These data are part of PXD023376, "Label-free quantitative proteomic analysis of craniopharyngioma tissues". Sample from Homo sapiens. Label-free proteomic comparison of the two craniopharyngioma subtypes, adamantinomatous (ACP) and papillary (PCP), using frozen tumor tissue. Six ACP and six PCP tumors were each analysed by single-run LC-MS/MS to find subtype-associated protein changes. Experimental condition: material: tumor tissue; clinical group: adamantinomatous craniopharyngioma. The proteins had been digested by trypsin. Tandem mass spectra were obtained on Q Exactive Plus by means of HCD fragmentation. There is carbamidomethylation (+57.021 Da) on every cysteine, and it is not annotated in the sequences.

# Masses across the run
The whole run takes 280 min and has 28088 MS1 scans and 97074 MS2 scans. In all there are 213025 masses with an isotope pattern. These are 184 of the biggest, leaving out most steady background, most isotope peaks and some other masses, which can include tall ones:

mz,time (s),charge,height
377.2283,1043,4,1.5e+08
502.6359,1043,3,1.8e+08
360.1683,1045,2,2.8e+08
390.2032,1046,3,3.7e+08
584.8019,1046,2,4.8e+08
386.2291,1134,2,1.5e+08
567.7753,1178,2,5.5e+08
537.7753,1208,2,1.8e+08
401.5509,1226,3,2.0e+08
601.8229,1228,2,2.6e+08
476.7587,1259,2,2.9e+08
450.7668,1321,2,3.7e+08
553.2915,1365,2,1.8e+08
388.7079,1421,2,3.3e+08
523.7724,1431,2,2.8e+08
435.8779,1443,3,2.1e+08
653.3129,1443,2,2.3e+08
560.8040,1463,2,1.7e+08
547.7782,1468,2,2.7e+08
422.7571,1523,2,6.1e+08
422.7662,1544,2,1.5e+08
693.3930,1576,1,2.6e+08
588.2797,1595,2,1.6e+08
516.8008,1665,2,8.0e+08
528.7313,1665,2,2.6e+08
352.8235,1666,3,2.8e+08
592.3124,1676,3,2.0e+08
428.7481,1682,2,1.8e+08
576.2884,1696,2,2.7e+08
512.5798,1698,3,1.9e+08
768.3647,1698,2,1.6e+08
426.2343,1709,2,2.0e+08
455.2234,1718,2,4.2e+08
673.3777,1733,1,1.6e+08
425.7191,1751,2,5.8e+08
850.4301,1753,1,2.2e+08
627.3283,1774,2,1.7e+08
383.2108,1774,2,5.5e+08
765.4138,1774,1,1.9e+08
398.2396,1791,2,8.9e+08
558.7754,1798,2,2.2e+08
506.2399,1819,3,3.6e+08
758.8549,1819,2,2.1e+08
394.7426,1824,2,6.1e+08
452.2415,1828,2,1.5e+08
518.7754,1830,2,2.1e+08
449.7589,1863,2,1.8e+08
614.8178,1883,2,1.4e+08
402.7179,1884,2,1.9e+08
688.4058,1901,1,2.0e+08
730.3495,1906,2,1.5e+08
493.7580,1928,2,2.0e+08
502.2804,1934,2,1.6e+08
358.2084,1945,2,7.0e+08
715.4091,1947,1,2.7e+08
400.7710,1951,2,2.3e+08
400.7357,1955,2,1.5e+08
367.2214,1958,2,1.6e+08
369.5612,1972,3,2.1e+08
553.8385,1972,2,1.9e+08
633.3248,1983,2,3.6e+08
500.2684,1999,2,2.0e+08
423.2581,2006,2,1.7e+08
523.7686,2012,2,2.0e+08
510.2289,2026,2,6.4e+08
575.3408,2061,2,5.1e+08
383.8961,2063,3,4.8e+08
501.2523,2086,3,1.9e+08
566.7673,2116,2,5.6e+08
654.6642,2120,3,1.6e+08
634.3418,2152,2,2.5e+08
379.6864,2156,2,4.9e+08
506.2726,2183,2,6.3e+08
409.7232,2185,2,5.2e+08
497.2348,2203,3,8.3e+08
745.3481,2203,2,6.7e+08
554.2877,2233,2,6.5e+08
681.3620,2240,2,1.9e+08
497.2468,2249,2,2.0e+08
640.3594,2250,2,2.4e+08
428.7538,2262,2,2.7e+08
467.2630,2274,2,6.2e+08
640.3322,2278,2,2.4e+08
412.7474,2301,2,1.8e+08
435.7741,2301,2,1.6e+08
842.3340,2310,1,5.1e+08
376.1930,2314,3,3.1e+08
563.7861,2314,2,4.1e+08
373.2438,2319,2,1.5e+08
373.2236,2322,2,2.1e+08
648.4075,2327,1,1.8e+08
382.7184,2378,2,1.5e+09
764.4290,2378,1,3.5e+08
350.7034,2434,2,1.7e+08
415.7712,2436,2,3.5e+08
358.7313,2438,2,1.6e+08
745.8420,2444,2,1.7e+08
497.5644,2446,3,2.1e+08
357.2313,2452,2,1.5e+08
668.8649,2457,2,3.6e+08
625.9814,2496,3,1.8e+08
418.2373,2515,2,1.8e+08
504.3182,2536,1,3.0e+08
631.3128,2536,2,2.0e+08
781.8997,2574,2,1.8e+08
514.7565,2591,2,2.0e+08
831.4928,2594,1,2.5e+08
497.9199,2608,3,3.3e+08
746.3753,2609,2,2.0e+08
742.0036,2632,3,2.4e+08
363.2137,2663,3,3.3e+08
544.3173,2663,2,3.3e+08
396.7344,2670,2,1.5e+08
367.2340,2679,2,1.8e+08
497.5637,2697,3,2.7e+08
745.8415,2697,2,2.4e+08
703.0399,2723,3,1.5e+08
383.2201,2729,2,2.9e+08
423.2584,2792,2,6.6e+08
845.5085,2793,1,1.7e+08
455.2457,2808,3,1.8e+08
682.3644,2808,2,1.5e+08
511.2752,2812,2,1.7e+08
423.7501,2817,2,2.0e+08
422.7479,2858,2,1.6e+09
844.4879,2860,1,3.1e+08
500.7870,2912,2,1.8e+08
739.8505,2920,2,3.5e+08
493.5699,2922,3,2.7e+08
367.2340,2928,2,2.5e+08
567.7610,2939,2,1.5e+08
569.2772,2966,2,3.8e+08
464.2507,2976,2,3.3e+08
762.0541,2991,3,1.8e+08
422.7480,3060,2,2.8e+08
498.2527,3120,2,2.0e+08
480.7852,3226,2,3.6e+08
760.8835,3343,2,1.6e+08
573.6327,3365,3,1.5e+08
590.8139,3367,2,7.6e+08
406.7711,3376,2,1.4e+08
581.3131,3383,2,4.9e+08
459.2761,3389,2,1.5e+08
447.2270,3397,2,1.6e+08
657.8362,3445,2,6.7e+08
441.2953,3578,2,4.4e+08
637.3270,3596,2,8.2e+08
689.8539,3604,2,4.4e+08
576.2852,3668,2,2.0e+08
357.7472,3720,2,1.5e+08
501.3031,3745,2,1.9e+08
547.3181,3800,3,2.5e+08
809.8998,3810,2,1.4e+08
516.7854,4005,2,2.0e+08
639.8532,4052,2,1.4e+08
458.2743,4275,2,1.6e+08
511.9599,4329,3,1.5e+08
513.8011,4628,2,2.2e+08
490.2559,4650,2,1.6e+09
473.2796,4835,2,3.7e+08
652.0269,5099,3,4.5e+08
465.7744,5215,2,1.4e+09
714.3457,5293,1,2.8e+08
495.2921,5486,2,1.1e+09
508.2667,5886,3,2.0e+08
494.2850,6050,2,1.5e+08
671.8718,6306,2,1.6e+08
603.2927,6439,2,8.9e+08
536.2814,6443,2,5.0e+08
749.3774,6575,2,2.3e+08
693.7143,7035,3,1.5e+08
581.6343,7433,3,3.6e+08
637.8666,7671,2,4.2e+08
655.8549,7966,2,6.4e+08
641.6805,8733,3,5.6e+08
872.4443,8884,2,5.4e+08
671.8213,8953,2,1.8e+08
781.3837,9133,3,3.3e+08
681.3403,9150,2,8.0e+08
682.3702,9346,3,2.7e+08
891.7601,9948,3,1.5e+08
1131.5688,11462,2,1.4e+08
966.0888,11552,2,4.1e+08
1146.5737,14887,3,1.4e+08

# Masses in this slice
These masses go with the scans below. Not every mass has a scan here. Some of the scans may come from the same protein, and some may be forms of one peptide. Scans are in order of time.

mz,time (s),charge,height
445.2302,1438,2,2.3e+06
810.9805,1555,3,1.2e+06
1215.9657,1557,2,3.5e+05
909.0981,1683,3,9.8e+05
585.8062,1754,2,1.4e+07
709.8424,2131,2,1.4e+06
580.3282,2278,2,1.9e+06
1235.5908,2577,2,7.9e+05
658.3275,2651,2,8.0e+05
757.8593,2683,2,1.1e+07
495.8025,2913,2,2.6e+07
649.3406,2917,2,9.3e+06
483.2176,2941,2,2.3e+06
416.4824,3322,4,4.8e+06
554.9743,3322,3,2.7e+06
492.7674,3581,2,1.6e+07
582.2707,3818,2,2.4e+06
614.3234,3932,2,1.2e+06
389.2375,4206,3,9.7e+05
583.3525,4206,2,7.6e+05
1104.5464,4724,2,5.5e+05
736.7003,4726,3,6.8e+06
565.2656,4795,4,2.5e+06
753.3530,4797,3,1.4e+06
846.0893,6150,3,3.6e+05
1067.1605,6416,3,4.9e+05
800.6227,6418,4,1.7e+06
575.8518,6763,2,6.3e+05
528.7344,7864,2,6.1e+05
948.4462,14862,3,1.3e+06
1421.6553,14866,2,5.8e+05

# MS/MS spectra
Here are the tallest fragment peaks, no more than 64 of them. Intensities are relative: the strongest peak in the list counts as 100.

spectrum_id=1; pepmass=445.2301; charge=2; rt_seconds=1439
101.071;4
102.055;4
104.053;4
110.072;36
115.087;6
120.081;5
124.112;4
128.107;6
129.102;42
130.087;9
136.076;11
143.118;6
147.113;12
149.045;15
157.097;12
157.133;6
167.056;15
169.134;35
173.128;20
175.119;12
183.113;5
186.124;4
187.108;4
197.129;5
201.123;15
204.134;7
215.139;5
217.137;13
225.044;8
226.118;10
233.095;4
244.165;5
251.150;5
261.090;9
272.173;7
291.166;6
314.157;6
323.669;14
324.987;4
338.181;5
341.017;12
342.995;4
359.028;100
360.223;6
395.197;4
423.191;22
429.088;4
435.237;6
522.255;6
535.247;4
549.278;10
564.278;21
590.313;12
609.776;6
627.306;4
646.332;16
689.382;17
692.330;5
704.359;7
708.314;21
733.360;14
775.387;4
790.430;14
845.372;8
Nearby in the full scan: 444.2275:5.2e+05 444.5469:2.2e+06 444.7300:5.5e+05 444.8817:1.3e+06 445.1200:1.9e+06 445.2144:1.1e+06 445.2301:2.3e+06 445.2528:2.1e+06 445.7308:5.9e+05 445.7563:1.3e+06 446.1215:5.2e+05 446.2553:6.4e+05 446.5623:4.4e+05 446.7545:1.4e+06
Rank 1: GVSPNYPR
Chance of being right: 99%
Fragment assignments:
m/z 175.119: y1 +R
m/z 272.173: y2 +P
m/z 435.237: y3 +Y
m/z 549.278: y4 +N
m/z 646.332: y5 +P
m/z 323.669: y5 2+
m/z 733.360: y6 +S
m/z 157.097: b2 +GV
m/z 226.118: b3-H2O
m/z 129.102: a2
m/z 136.076: Y immonium

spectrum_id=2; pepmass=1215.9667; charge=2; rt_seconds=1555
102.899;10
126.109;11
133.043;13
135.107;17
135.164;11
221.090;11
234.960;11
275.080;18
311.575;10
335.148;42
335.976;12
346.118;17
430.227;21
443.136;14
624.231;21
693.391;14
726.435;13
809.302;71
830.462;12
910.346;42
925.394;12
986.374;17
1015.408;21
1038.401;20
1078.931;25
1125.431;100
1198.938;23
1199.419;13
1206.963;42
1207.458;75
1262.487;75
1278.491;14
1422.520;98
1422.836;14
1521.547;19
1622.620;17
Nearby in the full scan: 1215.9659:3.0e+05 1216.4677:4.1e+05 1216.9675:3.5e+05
Rank 1: CNAGGSFSEVCHSQTGQCECR
Chance of being right: 99%
Fragment assignments:
m/z 335.148: y2 +CR
m/z 624.231: y4 +CE
m/z 809.302: y6 +GQ
m/z 1038.401: y8 +QT
m/z 1125.431: y9 +S
m/z 1262.487: y10 +H
m/z 1422.520: y11 +C
m/z 986.374: y16 2+
m/z 1078.931: y19 2+ +AGG
m/z 275.080: b2 +CN
m/z 346.118: b3 +A
m/z 910.346: b9
m/z 1622.620: b15
m/z 443.136: b5-NH3
m/z 133.043: a1
m/z 1206.963: precursor-H2O 2+
m/z 1207.458: precursor-NH3 2+

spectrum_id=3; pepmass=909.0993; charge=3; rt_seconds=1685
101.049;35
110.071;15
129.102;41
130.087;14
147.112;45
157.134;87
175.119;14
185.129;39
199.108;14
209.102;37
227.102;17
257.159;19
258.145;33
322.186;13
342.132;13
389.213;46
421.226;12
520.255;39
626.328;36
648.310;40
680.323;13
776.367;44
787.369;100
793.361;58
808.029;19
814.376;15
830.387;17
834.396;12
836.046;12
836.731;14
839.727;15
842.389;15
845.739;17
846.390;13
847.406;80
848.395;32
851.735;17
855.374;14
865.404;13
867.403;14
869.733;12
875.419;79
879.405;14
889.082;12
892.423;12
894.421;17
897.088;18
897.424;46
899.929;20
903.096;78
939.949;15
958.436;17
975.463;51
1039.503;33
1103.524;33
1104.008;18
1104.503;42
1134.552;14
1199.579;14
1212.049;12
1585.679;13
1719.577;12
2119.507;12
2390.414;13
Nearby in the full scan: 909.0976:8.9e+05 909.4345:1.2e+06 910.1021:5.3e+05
Rank 1: AEGLM(ox)AADVTGKSDPFCVVELNNDR via the M+1 peak
Chance of being right: 15%
Next best: MFPREWCMAERIAVEFCHVTR, 15%
More than one peptide fits the precursor and some of the fragments.
Fragment assignments (best match):
m/z 175.119: y1 +R
m/z 875.419: y15 2+
m/z 975.463: b10
m/z 1104.008: b21 2+
m/z 842.389: y7-NH3
m/z 903.096: precursor-NH3 3+
m/z 1104.503: b21 2+ isotope

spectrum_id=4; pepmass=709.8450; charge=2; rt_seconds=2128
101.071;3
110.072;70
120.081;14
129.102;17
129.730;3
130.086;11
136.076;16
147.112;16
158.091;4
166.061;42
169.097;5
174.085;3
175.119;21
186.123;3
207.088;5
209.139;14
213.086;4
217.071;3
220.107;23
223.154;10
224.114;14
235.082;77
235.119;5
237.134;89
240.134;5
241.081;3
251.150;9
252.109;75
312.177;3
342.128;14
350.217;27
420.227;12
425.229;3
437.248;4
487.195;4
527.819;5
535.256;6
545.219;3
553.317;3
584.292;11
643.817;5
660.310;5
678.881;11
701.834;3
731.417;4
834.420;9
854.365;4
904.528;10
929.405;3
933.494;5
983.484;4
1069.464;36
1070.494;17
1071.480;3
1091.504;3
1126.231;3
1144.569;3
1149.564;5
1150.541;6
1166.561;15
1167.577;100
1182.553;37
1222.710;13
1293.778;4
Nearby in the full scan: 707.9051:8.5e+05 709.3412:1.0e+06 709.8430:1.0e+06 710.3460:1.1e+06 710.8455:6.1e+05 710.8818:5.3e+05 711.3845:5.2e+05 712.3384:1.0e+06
Rank 1: VHISQSTMDCLK
Chance of being right: 99%
Fragment assignments:
m/z 147.112: y1 +K
m/z 420.227: y3 +CL
m/z 535.256: y4 +D
m/z 854.365: y7 +STM
m/z 1069.464: y9 +SQ
m/z 1182.553: y10 +I
m/z 660.310: y11 2+ +H
m/z 237.134: b2 +VH
m/z 350.217: b3 +I
m/z 437.248: b4 +S
m/z 129.102: y1-H2O
m/z 130.086: y1-NH3
m/z 209.139: a2
m/z 101.071: Q immonium
m/z 110.072: H immonium

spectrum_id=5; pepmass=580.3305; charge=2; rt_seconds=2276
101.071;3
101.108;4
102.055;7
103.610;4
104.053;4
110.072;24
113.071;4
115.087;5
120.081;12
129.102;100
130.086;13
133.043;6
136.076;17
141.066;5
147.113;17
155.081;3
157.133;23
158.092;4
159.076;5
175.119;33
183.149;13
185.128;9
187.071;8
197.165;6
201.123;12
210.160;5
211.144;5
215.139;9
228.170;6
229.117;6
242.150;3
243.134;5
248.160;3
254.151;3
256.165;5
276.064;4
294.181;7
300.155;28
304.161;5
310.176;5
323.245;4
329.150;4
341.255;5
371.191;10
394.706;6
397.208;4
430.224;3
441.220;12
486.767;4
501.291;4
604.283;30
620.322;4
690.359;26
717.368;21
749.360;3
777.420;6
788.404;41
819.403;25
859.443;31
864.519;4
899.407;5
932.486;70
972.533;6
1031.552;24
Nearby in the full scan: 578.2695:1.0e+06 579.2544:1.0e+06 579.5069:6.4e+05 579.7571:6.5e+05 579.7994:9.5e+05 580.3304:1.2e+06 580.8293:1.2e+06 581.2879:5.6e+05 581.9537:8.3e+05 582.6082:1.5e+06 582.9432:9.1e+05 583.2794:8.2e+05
Rank 1: KVLEGMEVVR
Chance of being right: 99%
Fragment assignments:
m/z 175.119: y1 +R
m/z 690.359: y6
m/z 819.403: y7 +E
m/z 932.486: y8 +L
m/z 1031.552: y9 +V
m/z 228.170: b2 +KV
m/z 341.255: b3 +L
m/z 158.092: y1-NH3
m/z 210.160: b2-H2O
m/z 211.144: b2-NH3
m/z 323.245: b3-H2O
m/z 101.108: a1
m/z 300.155: int(LEG)
m/z 102.055: E immonium
m/z 104.053: M immonium

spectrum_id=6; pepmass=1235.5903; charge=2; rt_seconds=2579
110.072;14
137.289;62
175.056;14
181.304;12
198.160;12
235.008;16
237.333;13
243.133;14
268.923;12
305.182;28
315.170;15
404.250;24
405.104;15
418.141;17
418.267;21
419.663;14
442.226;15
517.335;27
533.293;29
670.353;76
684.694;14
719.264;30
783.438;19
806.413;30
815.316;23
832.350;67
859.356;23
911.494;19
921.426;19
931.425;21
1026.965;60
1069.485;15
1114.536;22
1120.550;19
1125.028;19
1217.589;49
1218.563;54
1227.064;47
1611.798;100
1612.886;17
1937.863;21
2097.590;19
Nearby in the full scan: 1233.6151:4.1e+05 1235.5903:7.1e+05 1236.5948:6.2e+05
Rank 1: LEAQCQEPCKDTVQIHDITGK
Chance of being right: 90%
Fragment assignments:
m/z 305.182: y3 +TGK
m/z 418.267: y4 +I
m/z 533.293: y5 +D
m/z 670.353: y6 +H
m/z 783.438: y7 +I
m/z 911.494: y8 +Q
m/z 1611.798: y14
m/z 806.413: y14 2+
m/z 1114.536: y19 2+
m/z 243.133: b2 +LE
m/z 442.226: b4 +AQ
m/z 859.356: b7 +CQE
m/z 1937.863: b16
m/z 1026.965: b17 2+ +D
m/z 1125.028: b19-H2O 2+
m/z 1227.064: precursor-NH3 2+
m/z 418.141: int(CQE)
m/z 110.072: H immonium

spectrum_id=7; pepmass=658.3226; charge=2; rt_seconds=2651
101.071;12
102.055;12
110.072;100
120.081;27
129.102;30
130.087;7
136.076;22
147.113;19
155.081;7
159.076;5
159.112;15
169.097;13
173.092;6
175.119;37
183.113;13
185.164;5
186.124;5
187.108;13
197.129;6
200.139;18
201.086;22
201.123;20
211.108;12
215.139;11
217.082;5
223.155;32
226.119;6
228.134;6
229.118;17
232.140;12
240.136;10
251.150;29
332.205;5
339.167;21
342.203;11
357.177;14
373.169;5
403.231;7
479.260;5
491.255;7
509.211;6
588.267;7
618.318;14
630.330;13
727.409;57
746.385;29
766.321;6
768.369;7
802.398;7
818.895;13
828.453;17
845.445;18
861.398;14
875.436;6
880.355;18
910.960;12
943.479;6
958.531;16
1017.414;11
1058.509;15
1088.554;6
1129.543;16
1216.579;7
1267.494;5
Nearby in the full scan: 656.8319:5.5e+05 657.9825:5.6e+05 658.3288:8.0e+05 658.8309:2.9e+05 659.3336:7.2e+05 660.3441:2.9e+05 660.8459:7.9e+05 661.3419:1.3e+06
Rank 1: VSADDTPEVLNR
Chance of being right: 90%
Fragment assignments:
m/z 175.119: y1 +R
m/z 727.409: y6
m/z 828.453: y7 +T
m/z 943.479: y8 +D
m/z 1058.509: y9 +D
m/z 1129.543: y10 +A
m/z 1216.579: y11 +S
m/z 187.108: b2 +VS
m/z 373.169: b4 +AD
m/z 169.097: b2-H2O
m/z 240.136: b3-H2O
m/z 159.112: a2
m/z 342.203: int(EVL)
m/z 102.055: E immonium

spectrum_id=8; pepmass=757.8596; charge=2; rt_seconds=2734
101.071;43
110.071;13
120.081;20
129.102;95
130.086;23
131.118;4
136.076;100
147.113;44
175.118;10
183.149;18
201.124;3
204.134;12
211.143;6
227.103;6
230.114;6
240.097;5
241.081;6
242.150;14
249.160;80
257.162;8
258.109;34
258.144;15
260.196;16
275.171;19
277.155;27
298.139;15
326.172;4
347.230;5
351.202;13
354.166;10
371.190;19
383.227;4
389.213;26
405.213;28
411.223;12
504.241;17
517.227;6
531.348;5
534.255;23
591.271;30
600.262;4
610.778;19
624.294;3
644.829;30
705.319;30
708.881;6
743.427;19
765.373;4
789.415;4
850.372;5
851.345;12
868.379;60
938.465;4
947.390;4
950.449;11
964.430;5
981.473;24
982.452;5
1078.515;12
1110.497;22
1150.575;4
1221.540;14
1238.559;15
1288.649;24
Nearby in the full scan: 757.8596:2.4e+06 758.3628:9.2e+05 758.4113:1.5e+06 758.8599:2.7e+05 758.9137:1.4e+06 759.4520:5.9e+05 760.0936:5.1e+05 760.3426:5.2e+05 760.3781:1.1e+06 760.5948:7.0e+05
Rank 1: YLQEIYNSN(deam)NQK
Chance of being right: 85%
Next best: YLQEIYNSNN(deam)QK, 15%
Positional isomers that this scan does not fully resolve.
Fragment assignments (best match):
m/z 147.113: y1 +K
m/z 275.171: y2 +Q
m/z 389.213: y3 +N
m/z 504.241: y4 +N(deam)
m/z 591.271: y5 +S
m/z 705.319: y6 +N
m/z 868.379: y7 +Y
m/z 1110.497: y9 +EI
m/z 1238.559: y10 +Q
m/z 277.155: b2 +YL
m/z 405.213: b3 +Q
m/z 534.255: b4 +E
m/z 129.102: y1-H2O
m/z 130.086: y1-NH3
m/z 257.162: y2-H2O
m/z 258.144: y2-NH3
m/z 850.372: y7-H2O
m/z 851.345: y7-NH3
m/z 964.430: y8-NH3
m/z 1221.540: y10-NH3
m/z 610.778: y10-H2O 2+
m/z 517.227: b4-NH3
m/z 249.160: a2
m/z 230.114: int(QE-CO)
m/z 240.097: int(QE-H2O)
m/z 242.150: int(LQ)
m/z 258.109: int(QE)
m/z 371.190: int(LQE)
m/z 101.071: Q immonium
m/z 136.076: Y immonium

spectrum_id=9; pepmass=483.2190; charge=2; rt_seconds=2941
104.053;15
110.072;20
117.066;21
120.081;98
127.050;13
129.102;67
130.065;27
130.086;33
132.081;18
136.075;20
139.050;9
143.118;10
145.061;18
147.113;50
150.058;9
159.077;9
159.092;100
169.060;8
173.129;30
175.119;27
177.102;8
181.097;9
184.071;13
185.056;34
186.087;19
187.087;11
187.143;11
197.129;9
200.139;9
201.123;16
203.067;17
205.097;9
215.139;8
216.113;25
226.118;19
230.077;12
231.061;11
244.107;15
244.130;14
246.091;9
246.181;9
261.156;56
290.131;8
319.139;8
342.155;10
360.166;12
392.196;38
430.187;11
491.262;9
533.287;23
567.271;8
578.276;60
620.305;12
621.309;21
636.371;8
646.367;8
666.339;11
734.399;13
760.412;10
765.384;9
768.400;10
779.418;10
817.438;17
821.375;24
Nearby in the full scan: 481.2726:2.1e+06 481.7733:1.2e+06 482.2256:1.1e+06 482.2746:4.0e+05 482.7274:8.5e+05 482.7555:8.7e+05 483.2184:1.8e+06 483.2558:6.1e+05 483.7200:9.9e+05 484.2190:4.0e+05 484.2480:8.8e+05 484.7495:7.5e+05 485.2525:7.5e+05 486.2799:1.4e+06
Rank 1: GSGWWMNK
Chance of being right: 99%
Fragment assignments:
m/z 147.113: y1 +K
m/z 261.156: y2 +N
m/z 392.196: y3 +M
m/z 578.276: y4 +W
m/z 821.375: y6 +GW
m/z 145.061: b2 +GS
m/z 129.102: y1-H2O
m/z 130.086: y1-NH3
m/z 244.130: y2-NH3
m/z 127.050: b2-H2O
m/z 184.071: b3-H2O
m/z 117.066: a2
m/z 430.187: int(GWW)
m/z 104.053: M immonium
m/z 159.092: W immonium

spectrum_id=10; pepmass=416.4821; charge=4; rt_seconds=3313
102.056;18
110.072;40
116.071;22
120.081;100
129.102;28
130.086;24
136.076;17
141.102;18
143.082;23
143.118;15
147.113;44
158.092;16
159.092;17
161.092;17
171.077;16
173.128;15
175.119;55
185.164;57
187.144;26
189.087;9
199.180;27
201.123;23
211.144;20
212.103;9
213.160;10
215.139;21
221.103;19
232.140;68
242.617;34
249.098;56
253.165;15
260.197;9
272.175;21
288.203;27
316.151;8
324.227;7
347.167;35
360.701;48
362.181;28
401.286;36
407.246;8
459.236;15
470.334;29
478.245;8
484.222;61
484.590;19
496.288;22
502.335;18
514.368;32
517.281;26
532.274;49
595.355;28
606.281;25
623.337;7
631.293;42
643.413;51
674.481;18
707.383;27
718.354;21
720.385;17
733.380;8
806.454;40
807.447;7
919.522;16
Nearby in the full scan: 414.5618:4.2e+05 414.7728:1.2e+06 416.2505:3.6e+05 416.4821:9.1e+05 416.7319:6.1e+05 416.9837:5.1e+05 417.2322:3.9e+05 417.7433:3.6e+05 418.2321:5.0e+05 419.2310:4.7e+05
Rank 1: IVIRPEPNLFHDGR
Chance of being right: 99%
Fragment assignments:
m/z 175.119: y1 +R
m/z 232.140: y2 +G
m/z 347.167: y3 +D
m/z 484.222: y4 +H
m/z 242.617: y4 2+
m/z 631.293: y5 +F
m/z 316.151: y5 2+
m/z 478.245: y8 2+ +PNL
m/z 362.181: y9 3+ +E
m/z 517.281: y13 3+
m/z 213.160: b2 +IV
m/z 158.092: y1-NH3
m/z 707.383: b12-H2O 2+
m/z 185.164: a2
m/z 496.288: int(IRPE)
m/z 102.056: E immonium
m/z 110.072: H immonium
m/z 120.081: F immonium

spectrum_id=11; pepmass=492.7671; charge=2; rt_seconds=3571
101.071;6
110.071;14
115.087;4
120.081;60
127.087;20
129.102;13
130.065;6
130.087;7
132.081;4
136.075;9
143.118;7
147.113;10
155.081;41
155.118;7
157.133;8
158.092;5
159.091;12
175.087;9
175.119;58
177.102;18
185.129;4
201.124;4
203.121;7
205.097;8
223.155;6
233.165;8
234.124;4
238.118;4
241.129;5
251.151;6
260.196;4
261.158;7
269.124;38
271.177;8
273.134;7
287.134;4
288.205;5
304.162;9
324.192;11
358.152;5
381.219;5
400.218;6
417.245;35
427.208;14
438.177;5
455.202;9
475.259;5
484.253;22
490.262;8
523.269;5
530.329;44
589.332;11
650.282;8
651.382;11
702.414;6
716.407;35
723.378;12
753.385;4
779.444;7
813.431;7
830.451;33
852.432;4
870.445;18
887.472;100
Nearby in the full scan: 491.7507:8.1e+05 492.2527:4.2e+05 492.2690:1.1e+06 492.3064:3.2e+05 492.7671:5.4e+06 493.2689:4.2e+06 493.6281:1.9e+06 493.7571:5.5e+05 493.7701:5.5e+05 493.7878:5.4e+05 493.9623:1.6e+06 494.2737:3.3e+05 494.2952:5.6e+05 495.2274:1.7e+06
Rank 1: PGNWILER
Chance of being right: 99%
Fragment assignments:
m/z 175.119: y1 +R
m/z 304.162: y2 +E
m/z 417.245: y3 +L
m/z 530.329: y4 +I
m/z 716.407: y5 +W
m/z 830.451: y6 +N
m/z 887.472: y7 +G
m/z 155.081: b2 +PG
m/z 269.124: b3 +N
m/z 455.202: b4 +W
m/z 158.092: y1-NH3
m/z 287.134: y2-NH3
m/z 400.218: y3-NH3
m/z 813.431: y6-NH3
m/z 870.445: y7-NH3
m/z 438.177: b4-NH3
m/z 127.087: a2
m/z 241.129: a3
m/z 427.208: a4
m/z 484.253: precursor-NH3 2+
m/z 358.152: int(GNW)
m/z 159.091: W immonium

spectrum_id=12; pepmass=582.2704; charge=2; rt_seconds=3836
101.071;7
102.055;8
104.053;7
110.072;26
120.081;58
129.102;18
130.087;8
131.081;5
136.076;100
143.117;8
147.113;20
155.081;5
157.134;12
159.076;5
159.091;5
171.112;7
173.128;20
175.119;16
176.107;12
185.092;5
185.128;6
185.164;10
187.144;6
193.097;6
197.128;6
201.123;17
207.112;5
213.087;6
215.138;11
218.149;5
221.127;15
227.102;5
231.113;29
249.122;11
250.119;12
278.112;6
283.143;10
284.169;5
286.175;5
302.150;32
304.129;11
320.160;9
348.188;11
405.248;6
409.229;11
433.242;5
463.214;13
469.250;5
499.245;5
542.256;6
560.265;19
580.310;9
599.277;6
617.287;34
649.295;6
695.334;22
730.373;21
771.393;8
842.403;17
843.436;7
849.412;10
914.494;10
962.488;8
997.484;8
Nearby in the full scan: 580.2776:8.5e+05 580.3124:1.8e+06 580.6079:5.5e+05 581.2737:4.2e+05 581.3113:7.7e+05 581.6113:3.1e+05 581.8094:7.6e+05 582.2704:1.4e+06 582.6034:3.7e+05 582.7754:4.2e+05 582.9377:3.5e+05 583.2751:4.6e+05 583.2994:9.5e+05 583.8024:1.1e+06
Rank 1: GTYFDGTGFAK
Chance of being right: 99%
Fragment assignments:
m/z 147.113: y1 +K
m/z 218.149: y2 +A
m/z 580.310: y6
m/z 695.334: y7 +D
m/z 842.403: y8 +F
m/z 159.076: b2 +GT
m/z 129.102: y1-H2O
m/z 130.087: y1-NH3
m/z 201.123: y2-NH3
m/z 348.188: y3-NH3
m/z 304.129: b3-H2O
m/z 131.081: a2
m/z 120.081: F immonium
m/z 136.076: Y immonium

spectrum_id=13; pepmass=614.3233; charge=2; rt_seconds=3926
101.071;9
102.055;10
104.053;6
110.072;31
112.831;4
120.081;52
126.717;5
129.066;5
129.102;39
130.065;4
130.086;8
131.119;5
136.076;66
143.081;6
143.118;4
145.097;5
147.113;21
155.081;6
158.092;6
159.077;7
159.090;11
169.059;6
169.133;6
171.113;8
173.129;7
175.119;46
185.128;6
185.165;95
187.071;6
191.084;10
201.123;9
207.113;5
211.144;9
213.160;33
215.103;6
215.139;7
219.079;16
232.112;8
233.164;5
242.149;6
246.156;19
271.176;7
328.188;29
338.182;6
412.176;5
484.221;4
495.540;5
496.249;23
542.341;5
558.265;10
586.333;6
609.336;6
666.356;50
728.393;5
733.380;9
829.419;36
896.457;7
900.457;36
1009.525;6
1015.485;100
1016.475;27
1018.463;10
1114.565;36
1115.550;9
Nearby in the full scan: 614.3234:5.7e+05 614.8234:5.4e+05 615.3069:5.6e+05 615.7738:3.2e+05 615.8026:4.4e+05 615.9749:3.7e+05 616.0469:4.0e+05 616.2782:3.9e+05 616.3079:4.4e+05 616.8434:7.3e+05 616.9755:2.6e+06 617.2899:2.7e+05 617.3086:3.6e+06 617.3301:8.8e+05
Rank 1: IVDAYGIGTYR
Chance of being right: 99%
Fragment assignments:
m/z 175.119: y1 +R
m/z 338.182: y2 +Y
m/z 496.249: y4 +GT
m/z 609.336: y5 +I
m/z 666.356: y6 +G
m/z 829.419: y7 +Y
m/z 900.457: y8 +A
m/z 1015.485: y9 +D
m/z 213.160: b2 +IV
m/z 328.188: b3 +D
m/z 158.092: y1-NH3
m/z 185.165: a2
m/z 143.118: int(GI-CO)
m/z 159.077: int(GT)
m/z 171.113: int(GI)
m/z 187.071: int(DA)
m/z 215.103: int(VD)
m/z 136.076: Y immonium

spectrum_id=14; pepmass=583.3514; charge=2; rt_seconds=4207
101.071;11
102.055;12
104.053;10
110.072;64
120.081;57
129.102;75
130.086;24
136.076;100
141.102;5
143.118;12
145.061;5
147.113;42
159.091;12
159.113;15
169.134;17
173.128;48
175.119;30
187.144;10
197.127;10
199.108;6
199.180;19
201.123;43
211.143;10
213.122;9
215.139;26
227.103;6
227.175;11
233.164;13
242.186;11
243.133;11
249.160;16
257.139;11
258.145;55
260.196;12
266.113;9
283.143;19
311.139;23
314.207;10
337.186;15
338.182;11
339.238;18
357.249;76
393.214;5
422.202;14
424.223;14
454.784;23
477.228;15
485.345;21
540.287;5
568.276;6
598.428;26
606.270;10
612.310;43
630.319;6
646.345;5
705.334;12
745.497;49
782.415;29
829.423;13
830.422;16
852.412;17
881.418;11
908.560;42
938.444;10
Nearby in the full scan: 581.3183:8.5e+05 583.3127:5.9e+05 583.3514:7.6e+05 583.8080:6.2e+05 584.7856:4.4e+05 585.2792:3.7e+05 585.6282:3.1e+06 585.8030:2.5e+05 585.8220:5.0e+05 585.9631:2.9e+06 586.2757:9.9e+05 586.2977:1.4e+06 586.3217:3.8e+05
Rank 1: SGLYFIKPLK
Chance of being right: 99%
Fragment assignments:
m/z 147.113: y1 +K
m/z 260.196: y2 +L
m/z 357.249: y3 +P
m/z 485.345: y4 +K
m/z 598.428: y5 +I
m/z 745.497: y6 +F
m/z 908.560: y7 +Y
m/z 454.784: y7 2+
m/z 145.061: b2 +SG
m/z 258.145: b3 +L
m/z 568.276: b5 +YF
m/z 129.102: y1-H2O
m/z 130.086: y1-NH3
m/z 242.186: y2-H2O
m/z 339.238: y3-H2O
m/z 424.223: int(LYF)
m/z 120.081: F immonium
m/z 136.076: Y immonium

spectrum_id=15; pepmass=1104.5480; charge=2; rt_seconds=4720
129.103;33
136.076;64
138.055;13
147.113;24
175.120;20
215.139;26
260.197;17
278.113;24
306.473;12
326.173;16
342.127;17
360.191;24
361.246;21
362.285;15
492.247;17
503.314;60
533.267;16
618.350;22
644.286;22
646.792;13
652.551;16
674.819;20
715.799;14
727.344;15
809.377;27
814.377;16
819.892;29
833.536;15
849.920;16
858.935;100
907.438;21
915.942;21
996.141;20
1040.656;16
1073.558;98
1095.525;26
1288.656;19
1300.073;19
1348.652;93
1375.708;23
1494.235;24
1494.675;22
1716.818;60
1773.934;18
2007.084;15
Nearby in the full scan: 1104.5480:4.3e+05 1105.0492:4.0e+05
Rank 1: LTYNPDESSKPNMIDAATLK
Chance of being right: 99%
Fragment assignments:
m/z 147.113: y1 +K
m/z 260.197: y2 +L
m/z 361.246: y3 +T
m/z 503.314: y5 +AA
m/z 618.350: y6 +D
m/z 1073.558: y10
m/z 1375.708: y13 +SSK
m/z 1716.818: y16 +PDE
m/z 858.935: y16 2+
m/z 915.942: y17 2+ +N
m/z 215.139: b2 +LT
m/z 492.247: b4 +YN
m/z 129.103: y1-H2O
m/z 849.920: y16-H2O 2+
m/z 907.438: y17-NH3 2+
m/z 360.191: b3-H2O
m/z 1095.525: precursor-H2O 2+
m/z 278.113: int(YN)
m/z 342.127: int(PDE)
m/z 644.286: int(PDESSK)
m/z 136.076: Y immonium

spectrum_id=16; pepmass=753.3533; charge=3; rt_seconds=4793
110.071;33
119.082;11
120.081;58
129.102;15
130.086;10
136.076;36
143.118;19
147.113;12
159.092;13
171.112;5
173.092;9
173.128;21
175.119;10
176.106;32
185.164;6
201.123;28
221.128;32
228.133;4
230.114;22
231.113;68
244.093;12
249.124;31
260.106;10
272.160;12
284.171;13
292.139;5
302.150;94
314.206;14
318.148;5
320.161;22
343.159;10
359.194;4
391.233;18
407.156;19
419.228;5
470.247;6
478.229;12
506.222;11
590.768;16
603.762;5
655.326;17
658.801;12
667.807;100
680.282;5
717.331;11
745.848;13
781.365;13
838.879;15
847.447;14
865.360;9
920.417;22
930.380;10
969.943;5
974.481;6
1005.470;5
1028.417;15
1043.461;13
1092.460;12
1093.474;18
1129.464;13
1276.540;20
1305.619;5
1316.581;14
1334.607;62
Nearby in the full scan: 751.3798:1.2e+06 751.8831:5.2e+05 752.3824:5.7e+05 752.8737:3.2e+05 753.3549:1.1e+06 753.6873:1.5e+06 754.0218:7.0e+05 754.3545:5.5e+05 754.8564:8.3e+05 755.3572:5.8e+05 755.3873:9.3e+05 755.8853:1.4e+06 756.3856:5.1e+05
Rank 1: FTAVYDAGVPGHLCDGQWHK
Chance of being right: 99%
Fragment assignments:
m/z 147.113: y1 +K
m/z 284.171: y2 +H
m/z 470.247: y3 +W
m/z 655.326: y5 +GQ
m/z 930.380: y7 +CD
m/z 1043.461: y8 +L
m/z 590.768: y9 2+ +H
m/z 1334.607: y11 +PG
m/z 667.807: y11 2+
m/z 717.331: y12 2+ +V
m/z 745.848: y13 2+ +G
m/z 781.365: y14 2+ +A
m/z 838.879: y15 2+ +D
m/z 920.417: y16 2+ +Y
m/z 969.943: y17 2+ +V
m/z 1005.470: y18 2+ +A
m/z 249.124: b2 +FT
m/z 320.161: b3 +A
m/z 419.228: b4 +V
m/z 129.102: y1-H2O
m/z 130.086: y1-NH3
m/z 1316.581: y11-H2O
m/z 658.801: y11-H2O 2+
m/z 231.113: b2-H2O
m/z 302.150: b3-H2O
m/z 221.128: a2
m/z 391.233: a4
m/z 143.118: int(AV-CO)
m/z 171.112: int(AV)
m/z 173.092: int(TA)
m/z 228.133: int(AGV)
m/z 244.093: int(DAG)
m/z 272.160: int(TAV)
m/z 292.139: int(PGH)
m/z 343.159: int(DAGV)
m/z 407.156: int(YDAG)
m/z 680.282: int(PGHLCD)
m/z 110.071: H immonium
m/z 120.081: F immonium
m/z 136.076: Y immonium
m/z 159.092: W immonium

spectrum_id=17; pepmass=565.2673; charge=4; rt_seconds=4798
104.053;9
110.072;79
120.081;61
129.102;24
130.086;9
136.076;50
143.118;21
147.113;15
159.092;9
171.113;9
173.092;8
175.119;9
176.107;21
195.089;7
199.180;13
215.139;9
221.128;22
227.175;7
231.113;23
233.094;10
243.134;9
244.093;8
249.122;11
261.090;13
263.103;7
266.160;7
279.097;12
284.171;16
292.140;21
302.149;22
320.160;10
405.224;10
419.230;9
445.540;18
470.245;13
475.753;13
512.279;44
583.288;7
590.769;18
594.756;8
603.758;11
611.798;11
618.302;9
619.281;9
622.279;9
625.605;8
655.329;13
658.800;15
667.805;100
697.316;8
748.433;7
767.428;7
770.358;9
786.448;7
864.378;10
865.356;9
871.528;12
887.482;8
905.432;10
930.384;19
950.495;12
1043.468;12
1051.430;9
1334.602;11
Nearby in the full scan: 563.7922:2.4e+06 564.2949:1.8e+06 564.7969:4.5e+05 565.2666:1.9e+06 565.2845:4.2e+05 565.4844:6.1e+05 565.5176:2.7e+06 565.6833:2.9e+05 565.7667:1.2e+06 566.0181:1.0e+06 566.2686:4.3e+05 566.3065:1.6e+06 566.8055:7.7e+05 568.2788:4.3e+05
The same neutral mass as scan 16, in a different charge state and at about the same time. The peaks in common include that scan's y2, y3, y5, y7, y8, y9 2+, y11 and y11 2+.
Rank 1: FTAVYDAGVPGHLCDGQWHK
Chance of being right: 99%
Fragment assignments:
m/z 147.113: y1 +K
m/z 284.171: y2 +H
m/z 470.245: y3 +W
m/z 655.329: y5 +GQ
m/z 770.358: y6 +D
m/z 930.384: y7 +C
m/z 1043.468: y8 +L
m/z 590.769: y9 2+ +H
m/z 619.281: y10 2+ +G
m/z 1334.602: y11 +P
m/z 667.805: y11 2+
m/z 445.540: y11 3+
m/z 249.122: b2 +FT
m/z 320.160: b3 +A
m/z 419.230: b4 +V
m/z 697.316: b6 +YD
m/z 129.102: y1-H2O
m/z 130.086: y1-NH3
m/z 266.160: y2-H2O
m/z 658.800: y11-H2O 2+
m/z 231.113: b2-H2O
m/z 302.149: b3-H2O
m/z 221.128: a2
m/z 143.118: int(AV-CO)
m/z 171.113: int(AV)
m/z 173.092: int(TA)
m/z 195.089: int(GH)
m/z 244.093: int(DAG)
m/z 279.097: int(YD)
m/z 292.140: int(PGH)
m/z 405.224: int(PGHL)
m/z 110.072: H immonium
m/z 120.081: F immonium
m/z 136.076: Y immonium
m/z 159.092: W immonium

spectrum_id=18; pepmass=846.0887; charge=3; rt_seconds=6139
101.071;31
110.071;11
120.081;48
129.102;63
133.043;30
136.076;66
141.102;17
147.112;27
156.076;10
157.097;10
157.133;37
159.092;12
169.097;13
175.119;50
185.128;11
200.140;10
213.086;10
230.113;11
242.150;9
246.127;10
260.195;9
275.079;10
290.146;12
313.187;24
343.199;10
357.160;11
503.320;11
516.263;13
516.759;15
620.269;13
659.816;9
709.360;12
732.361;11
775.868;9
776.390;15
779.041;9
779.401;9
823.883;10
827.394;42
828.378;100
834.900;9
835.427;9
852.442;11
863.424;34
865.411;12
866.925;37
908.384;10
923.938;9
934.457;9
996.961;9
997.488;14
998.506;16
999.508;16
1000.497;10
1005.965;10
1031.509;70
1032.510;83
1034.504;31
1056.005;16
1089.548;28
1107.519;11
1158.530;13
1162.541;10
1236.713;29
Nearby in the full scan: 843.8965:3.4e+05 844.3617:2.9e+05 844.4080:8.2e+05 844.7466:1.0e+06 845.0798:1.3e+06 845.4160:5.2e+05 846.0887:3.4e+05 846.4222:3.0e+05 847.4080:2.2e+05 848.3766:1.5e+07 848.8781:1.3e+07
Rank 1: AIQLTYNPDESSKPNM(ox)IDAATLK
Chance of being right: 30%
Next best: AIQLTYNPDESSKP(ox)NMIDAATLK, 5%
Positional isomers that this scan does not fully resolve.
Fragment assignments (best match):
m/z 147.112: y1 +K
m/z 260.195: y2 +L
m/z 503.320: y5 +AAT
m/z 1089.548: y10
m/z 866.925: y16 2+
m/z 923.938: y17 2+ +N
m/z 1056.005: y19 2+ +TY
m/z 185.128: b2 +AI
m/z 313.187: b3 +Q
m/z 129.102: y1-H2O
m/z 996.961: y18-NH3 2+
m/z 998.506: b9-H2O
m/z 157.133: a2
m/z 343.199: int(QLT)
m/z 101.071: Q immonium
m/z 136.076: Y immonium
m/z 999.508: b9-H2O isotope

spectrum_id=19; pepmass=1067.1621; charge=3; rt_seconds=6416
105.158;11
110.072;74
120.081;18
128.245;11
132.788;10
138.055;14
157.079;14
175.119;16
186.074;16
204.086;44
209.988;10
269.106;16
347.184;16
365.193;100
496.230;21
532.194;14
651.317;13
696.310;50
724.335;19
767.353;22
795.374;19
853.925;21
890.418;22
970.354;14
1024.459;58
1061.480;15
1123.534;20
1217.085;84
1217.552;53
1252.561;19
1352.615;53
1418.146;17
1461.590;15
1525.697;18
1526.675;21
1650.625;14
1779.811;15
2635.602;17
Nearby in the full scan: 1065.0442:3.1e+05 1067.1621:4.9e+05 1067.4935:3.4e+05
Rank 1: NLHMAEAPADLEQPTSSFHVGTCFANAQR
Chance of being right: 90%
Fragment assignments:
m/z 175.119: y1 +R
m/z 1024.459: y9
m/z 1123.534: y10 +V
m/z 1779.811: y16
m/z 890.418: y16 2+
m/z 1217.085: y22 2+
m/z 1252.561: y23 2+ +A
m/z 1352.615: y25 2+ +AE
m/z 1418.146: y26 2+ +M
m/z 365.193: b3 +NLH
m/z 496.230: b4 +M
m/z 696.310: b6 +AE
m/z 767.353: b7 +A
m/z 347.184: b3-H2O
m/z 1061.480: precursor-NH3 3+
m/z 269.106: int(HM)
m/z 110.072: H immonium
m/z 120.081: F immonium

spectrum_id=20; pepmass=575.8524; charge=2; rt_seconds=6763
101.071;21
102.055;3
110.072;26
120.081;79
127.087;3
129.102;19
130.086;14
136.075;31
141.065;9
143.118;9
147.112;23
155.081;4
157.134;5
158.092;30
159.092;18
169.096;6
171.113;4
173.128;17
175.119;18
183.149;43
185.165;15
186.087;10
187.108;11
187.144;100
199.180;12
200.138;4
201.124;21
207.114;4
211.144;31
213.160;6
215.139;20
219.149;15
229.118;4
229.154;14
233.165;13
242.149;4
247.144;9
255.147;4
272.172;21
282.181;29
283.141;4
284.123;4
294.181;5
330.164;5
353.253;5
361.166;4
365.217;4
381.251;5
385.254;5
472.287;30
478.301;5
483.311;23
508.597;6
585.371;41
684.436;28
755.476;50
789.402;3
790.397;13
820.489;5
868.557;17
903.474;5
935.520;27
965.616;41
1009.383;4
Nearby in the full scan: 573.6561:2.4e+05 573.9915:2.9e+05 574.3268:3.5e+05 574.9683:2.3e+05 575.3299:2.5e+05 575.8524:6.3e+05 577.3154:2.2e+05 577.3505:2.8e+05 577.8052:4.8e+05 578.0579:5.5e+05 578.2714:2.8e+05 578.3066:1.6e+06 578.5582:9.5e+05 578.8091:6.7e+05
Rank 1: NAPLAVLSIPR
Chance of being right: 99%
Fragment assignments:
m/z 175.119: y1 +R
m/z 272.172: y2 +P
m/z 385.254: y3 +I
m/z 472.287: y4 +S
m/z 585.371: y5 +L
m/z 684.436: y6 +V
m/z 755.476: y7 +A
m/z 868.557: y8 +L
m/z 965.616: y9 +P
m/z 483.311: y9 2+
m/z 186.087: b2 +NA
m/z 283.141: b3 +P
m/z 158.092: a2
m/z 255.147: a3
m/z 282.181: int(APL)
m/z 381.251: int(PLAV)

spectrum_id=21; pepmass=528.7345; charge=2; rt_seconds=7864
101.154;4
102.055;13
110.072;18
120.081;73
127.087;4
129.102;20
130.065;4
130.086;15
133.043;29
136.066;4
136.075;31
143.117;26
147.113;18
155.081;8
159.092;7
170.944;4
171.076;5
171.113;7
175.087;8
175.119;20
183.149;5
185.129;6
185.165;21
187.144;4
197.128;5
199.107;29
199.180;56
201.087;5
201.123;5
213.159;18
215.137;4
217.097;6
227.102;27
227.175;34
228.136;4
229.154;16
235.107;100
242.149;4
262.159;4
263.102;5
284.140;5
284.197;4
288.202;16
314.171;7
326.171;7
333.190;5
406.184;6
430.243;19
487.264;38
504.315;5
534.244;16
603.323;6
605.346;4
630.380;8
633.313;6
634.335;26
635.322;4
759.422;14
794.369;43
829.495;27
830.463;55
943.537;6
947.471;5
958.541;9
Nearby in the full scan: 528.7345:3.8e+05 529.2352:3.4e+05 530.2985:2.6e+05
Rank 1: DFCFGPWK
Chance of being right: 99%
Fragment assignments:
m/z 147.113: y1 +K
m/z 333.190: y2 +W
m/z 430.243: y3 +P
m/z 487.264: y4 +G
m/z 634.335: y5 +F
m/z 794.369: y6 +C
m/z 263.102: b2 +DF
m/z 129.102: y1-H2O
m/z 130.086: y1-NH3
m/z 235.107: a2
m/z 120.081: F immonium
m/z 133.043: C(cam) immonium
m/z 159.092: W immonium

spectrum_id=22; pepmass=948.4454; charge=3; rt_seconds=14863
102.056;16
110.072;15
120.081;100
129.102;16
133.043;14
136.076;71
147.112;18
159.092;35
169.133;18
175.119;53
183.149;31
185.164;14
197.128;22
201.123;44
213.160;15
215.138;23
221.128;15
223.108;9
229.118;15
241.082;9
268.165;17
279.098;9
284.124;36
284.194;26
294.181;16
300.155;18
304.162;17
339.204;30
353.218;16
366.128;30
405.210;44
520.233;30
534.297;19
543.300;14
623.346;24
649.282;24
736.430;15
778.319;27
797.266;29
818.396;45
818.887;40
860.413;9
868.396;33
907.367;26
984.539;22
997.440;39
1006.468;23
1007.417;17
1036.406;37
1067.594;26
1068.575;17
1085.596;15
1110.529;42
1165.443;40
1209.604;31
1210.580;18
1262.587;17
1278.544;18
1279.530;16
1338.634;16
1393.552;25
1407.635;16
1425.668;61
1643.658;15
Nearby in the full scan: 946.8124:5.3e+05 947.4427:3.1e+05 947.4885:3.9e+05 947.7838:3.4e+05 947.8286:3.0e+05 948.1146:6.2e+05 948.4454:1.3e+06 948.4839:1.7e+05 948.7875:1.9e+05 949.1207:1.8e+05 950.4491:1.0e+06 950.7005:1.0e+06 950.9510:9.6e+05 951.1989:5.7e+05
Rank 1: LPAVGGQLTFTISYDLEEEEEDTER via the M+2 peak
Chance of being right: 99%
Fragment assignments:
m/z 175.119: y1 +R
m/z 304.162: y2 +E
m/z 405.210: y3 +T
m/z 520.233: y4 +D
m/z 649.282: y5 +E
m/z 778.319: y6 +E
m/z 907.367: y7 +E
m/z 1036.406: y8 +E
m/z 1165.443: y9 +E
m/z 1278.544: y10 +L
m/z 1393.552: y11 +D
m/z 1643.658: y13 +SY
m/z 623.346: b7
m/z 736.430: b8 +L
m/z 984.539: b10 +TF
m/z 1085.596: b11 +T
m/z 1067.594: b11-H2O
m/z 1068.575: b11-NH3
m/z 183.149: a2
m/z 197.128: int(LT-H2O)
m/z 201.123: int(IS)
m/z 215.138: int(LT)
m/z 229.118: int(DL)
m/z 268.165: int(PAV)
m/z 279.098: int(YD)
m/z 366.128: int(SYD)
m/z 102.056: E immonium
m/z 120.081: F immonium
m/z 136.076: Y immonium

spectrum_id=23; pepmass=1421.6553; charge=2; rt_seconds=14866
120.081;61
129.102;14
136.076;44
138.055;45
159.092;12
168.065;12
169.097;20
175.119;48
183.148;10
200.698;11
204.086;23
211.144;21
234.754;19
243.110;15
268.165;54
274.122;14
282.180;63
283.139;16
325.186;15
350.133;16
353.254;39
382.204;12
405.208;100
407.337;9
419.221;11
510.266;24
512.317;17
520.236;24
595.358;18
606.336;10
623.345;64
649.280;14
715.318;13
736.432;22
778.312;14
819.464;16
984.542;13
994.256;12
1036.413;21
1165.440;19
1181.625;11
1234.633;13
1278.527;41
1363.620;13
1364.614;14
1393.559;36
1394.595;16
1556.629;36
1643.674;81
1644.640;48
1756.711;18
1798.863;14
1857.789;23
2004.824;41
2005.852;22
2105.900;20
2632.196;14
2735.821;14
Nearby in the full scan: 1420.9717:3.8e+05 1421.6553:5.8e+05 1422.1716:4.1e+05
Rank 1: LPAVGGQLTFTISYDLEEEEEDTER via the M+1 peak
Chance of being right: 90%
Fragment assignments:
m/z 175.119: y1 +R
m/z 405.208: y3 +TE
m/z 520.236: y4 +D
m/z 649.280: y5 +E
m/z 778.312: y6 +E
m/z 1036.413: y8 +EE
m/z 1165.440: y9 +E
m/z 1278.527: y10 +L
m/z 1393.559: y11 +D
m/z 1556.629: y12 +Y
m/z 1643.674: y13 +S
m/z 1756.711: y14 +I
m/z 1857.789: y15 +T
m/z 2004.824: y16 +F
m/z 2105.900: y17 +T
m/z 1364.614: y24 2+
m/z 211.144: b2 +LP
m/z 282.180: b3 +A
m/z 623.345: b7
m/z 736.432: b8 +L
m/z 984.542: b10 +TF
m/z 606.336: b7-NH3
m/z 819.464: b9-H2O
m/z 183.148: a2
m/z 595.358: a7
m/z 169.097: int(PA)
m/z 243.110: int(GGQ)
m/z 268.165: int(PAV)
m/z 325.186: int(PAVG)
m/z 510.266: int(PAVGGQ)
m/z 120.081: F immonium
m/z 136.076: Y immonium

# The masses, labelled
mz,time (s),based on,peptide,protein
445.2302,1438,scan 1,GVSPNYPR,LAMA2
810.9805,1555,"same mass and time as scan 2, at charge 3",CNAGGSFSEVCHSQTGQCECR,LAMA2
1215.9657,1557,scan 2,CNAGGSFSEVCHSQTGQCECR,LAMA2
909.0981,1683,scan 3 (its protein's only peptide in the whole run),AEGLM(ox)AADVTGKSDPFCVVELNNDR via the M+1 peak (only a guess),"MCTP1, if the peptide is right (rests on one peptide)"
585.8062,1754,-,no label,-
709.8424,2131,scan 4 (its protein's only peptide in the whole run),VHISQSTMDCLK,ADCY3 (rests on one peptide)
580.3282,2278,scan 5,KVLEGMEVVR,PPIB
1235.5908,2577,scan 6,LEAQCQEPCKDTVQIHDITGK,FGG
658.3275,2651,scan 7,VSADDTPEVLNR,CDS2
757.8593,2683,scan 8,YLQEIYNSN(deam)NQK (site uncertain),FGG
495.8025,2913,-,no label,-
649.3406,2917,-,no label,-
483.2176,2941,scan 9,GSGWWMNK,FGG
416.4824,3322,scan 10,IVIRPEPNLFHDGR,LAMA2
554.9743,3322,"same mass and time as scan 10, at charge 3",IVIRPEPNLFHDGR,LAMA2
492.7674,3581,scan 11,PGNWILER,LAMA2 (or a close relative)
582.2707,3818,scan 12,GTYFDGTGFAK,LAMA2
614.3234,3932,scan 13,IVDAYGIGTYR,ATP6V0A1
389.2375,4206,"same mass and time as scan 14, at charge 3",SGLYFIKPLK,FGG
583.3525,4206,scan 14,SGLYFIKPLK,FGG
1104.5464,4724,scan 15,LTYNPDESSKPNMIDAATLK,FGG
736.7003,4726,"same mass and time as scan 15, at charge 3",LTYNPDESSKPNMIDAATLK,FGG
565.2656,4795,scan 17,FTAVYDAGVPGHLCDGQWHK,LAMA2
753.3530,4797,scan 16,FTAVYDAGVPGHLCDGQWHK,LAMA2
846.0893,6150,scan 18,AIQLTYNPDESSKPNM(ox)IDAATLK (only a guess),"FGG, if the peptide is right"
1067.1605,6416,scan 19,NLHMAEAPADLEQPTSSFHVGTCFANAQR,LAMA2
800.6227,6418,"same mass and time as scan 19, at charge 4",NLHMAEAPADLEQPTSSFHVGTCFANAQR,LAMA2
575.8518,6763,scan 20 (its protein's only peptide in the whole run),NAPLAVLSIPR,TSPEAR (rests on one peptide)
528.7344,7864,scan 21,DFCFGPWK,TIPRL
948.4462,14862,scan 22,LPAVGGQLTFTISYDLEEEEEDTER via the M+2 peak,LAMA2
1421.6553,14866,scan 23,LPAVGGQLTFTISYDLEEEEEDTER via the M+1 peak,LAMA2

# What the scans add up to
- Scans 1, 2, 10, 11, 12, 16, 17, 19, 22 and 23: 8 peptides of Laminin subunit alpha-2 (LAMA2, P24043). These scans cover residues 149-156, 402-409, 595-619, 920-940, 2609-2622, 2912-2951 and 3008-3027 of its 3122 residues. 1 of the peptides could also come from a close relative.
- Scans 6, 8, 9, 14 and 15: 5 peptides of Fibrinogen gamma chain (FGG, P02679). These scans cover residues 92-111, 135-146, 157-177, 190-199 and 357-364 of its 453 residues. Scan 18 may belong here too.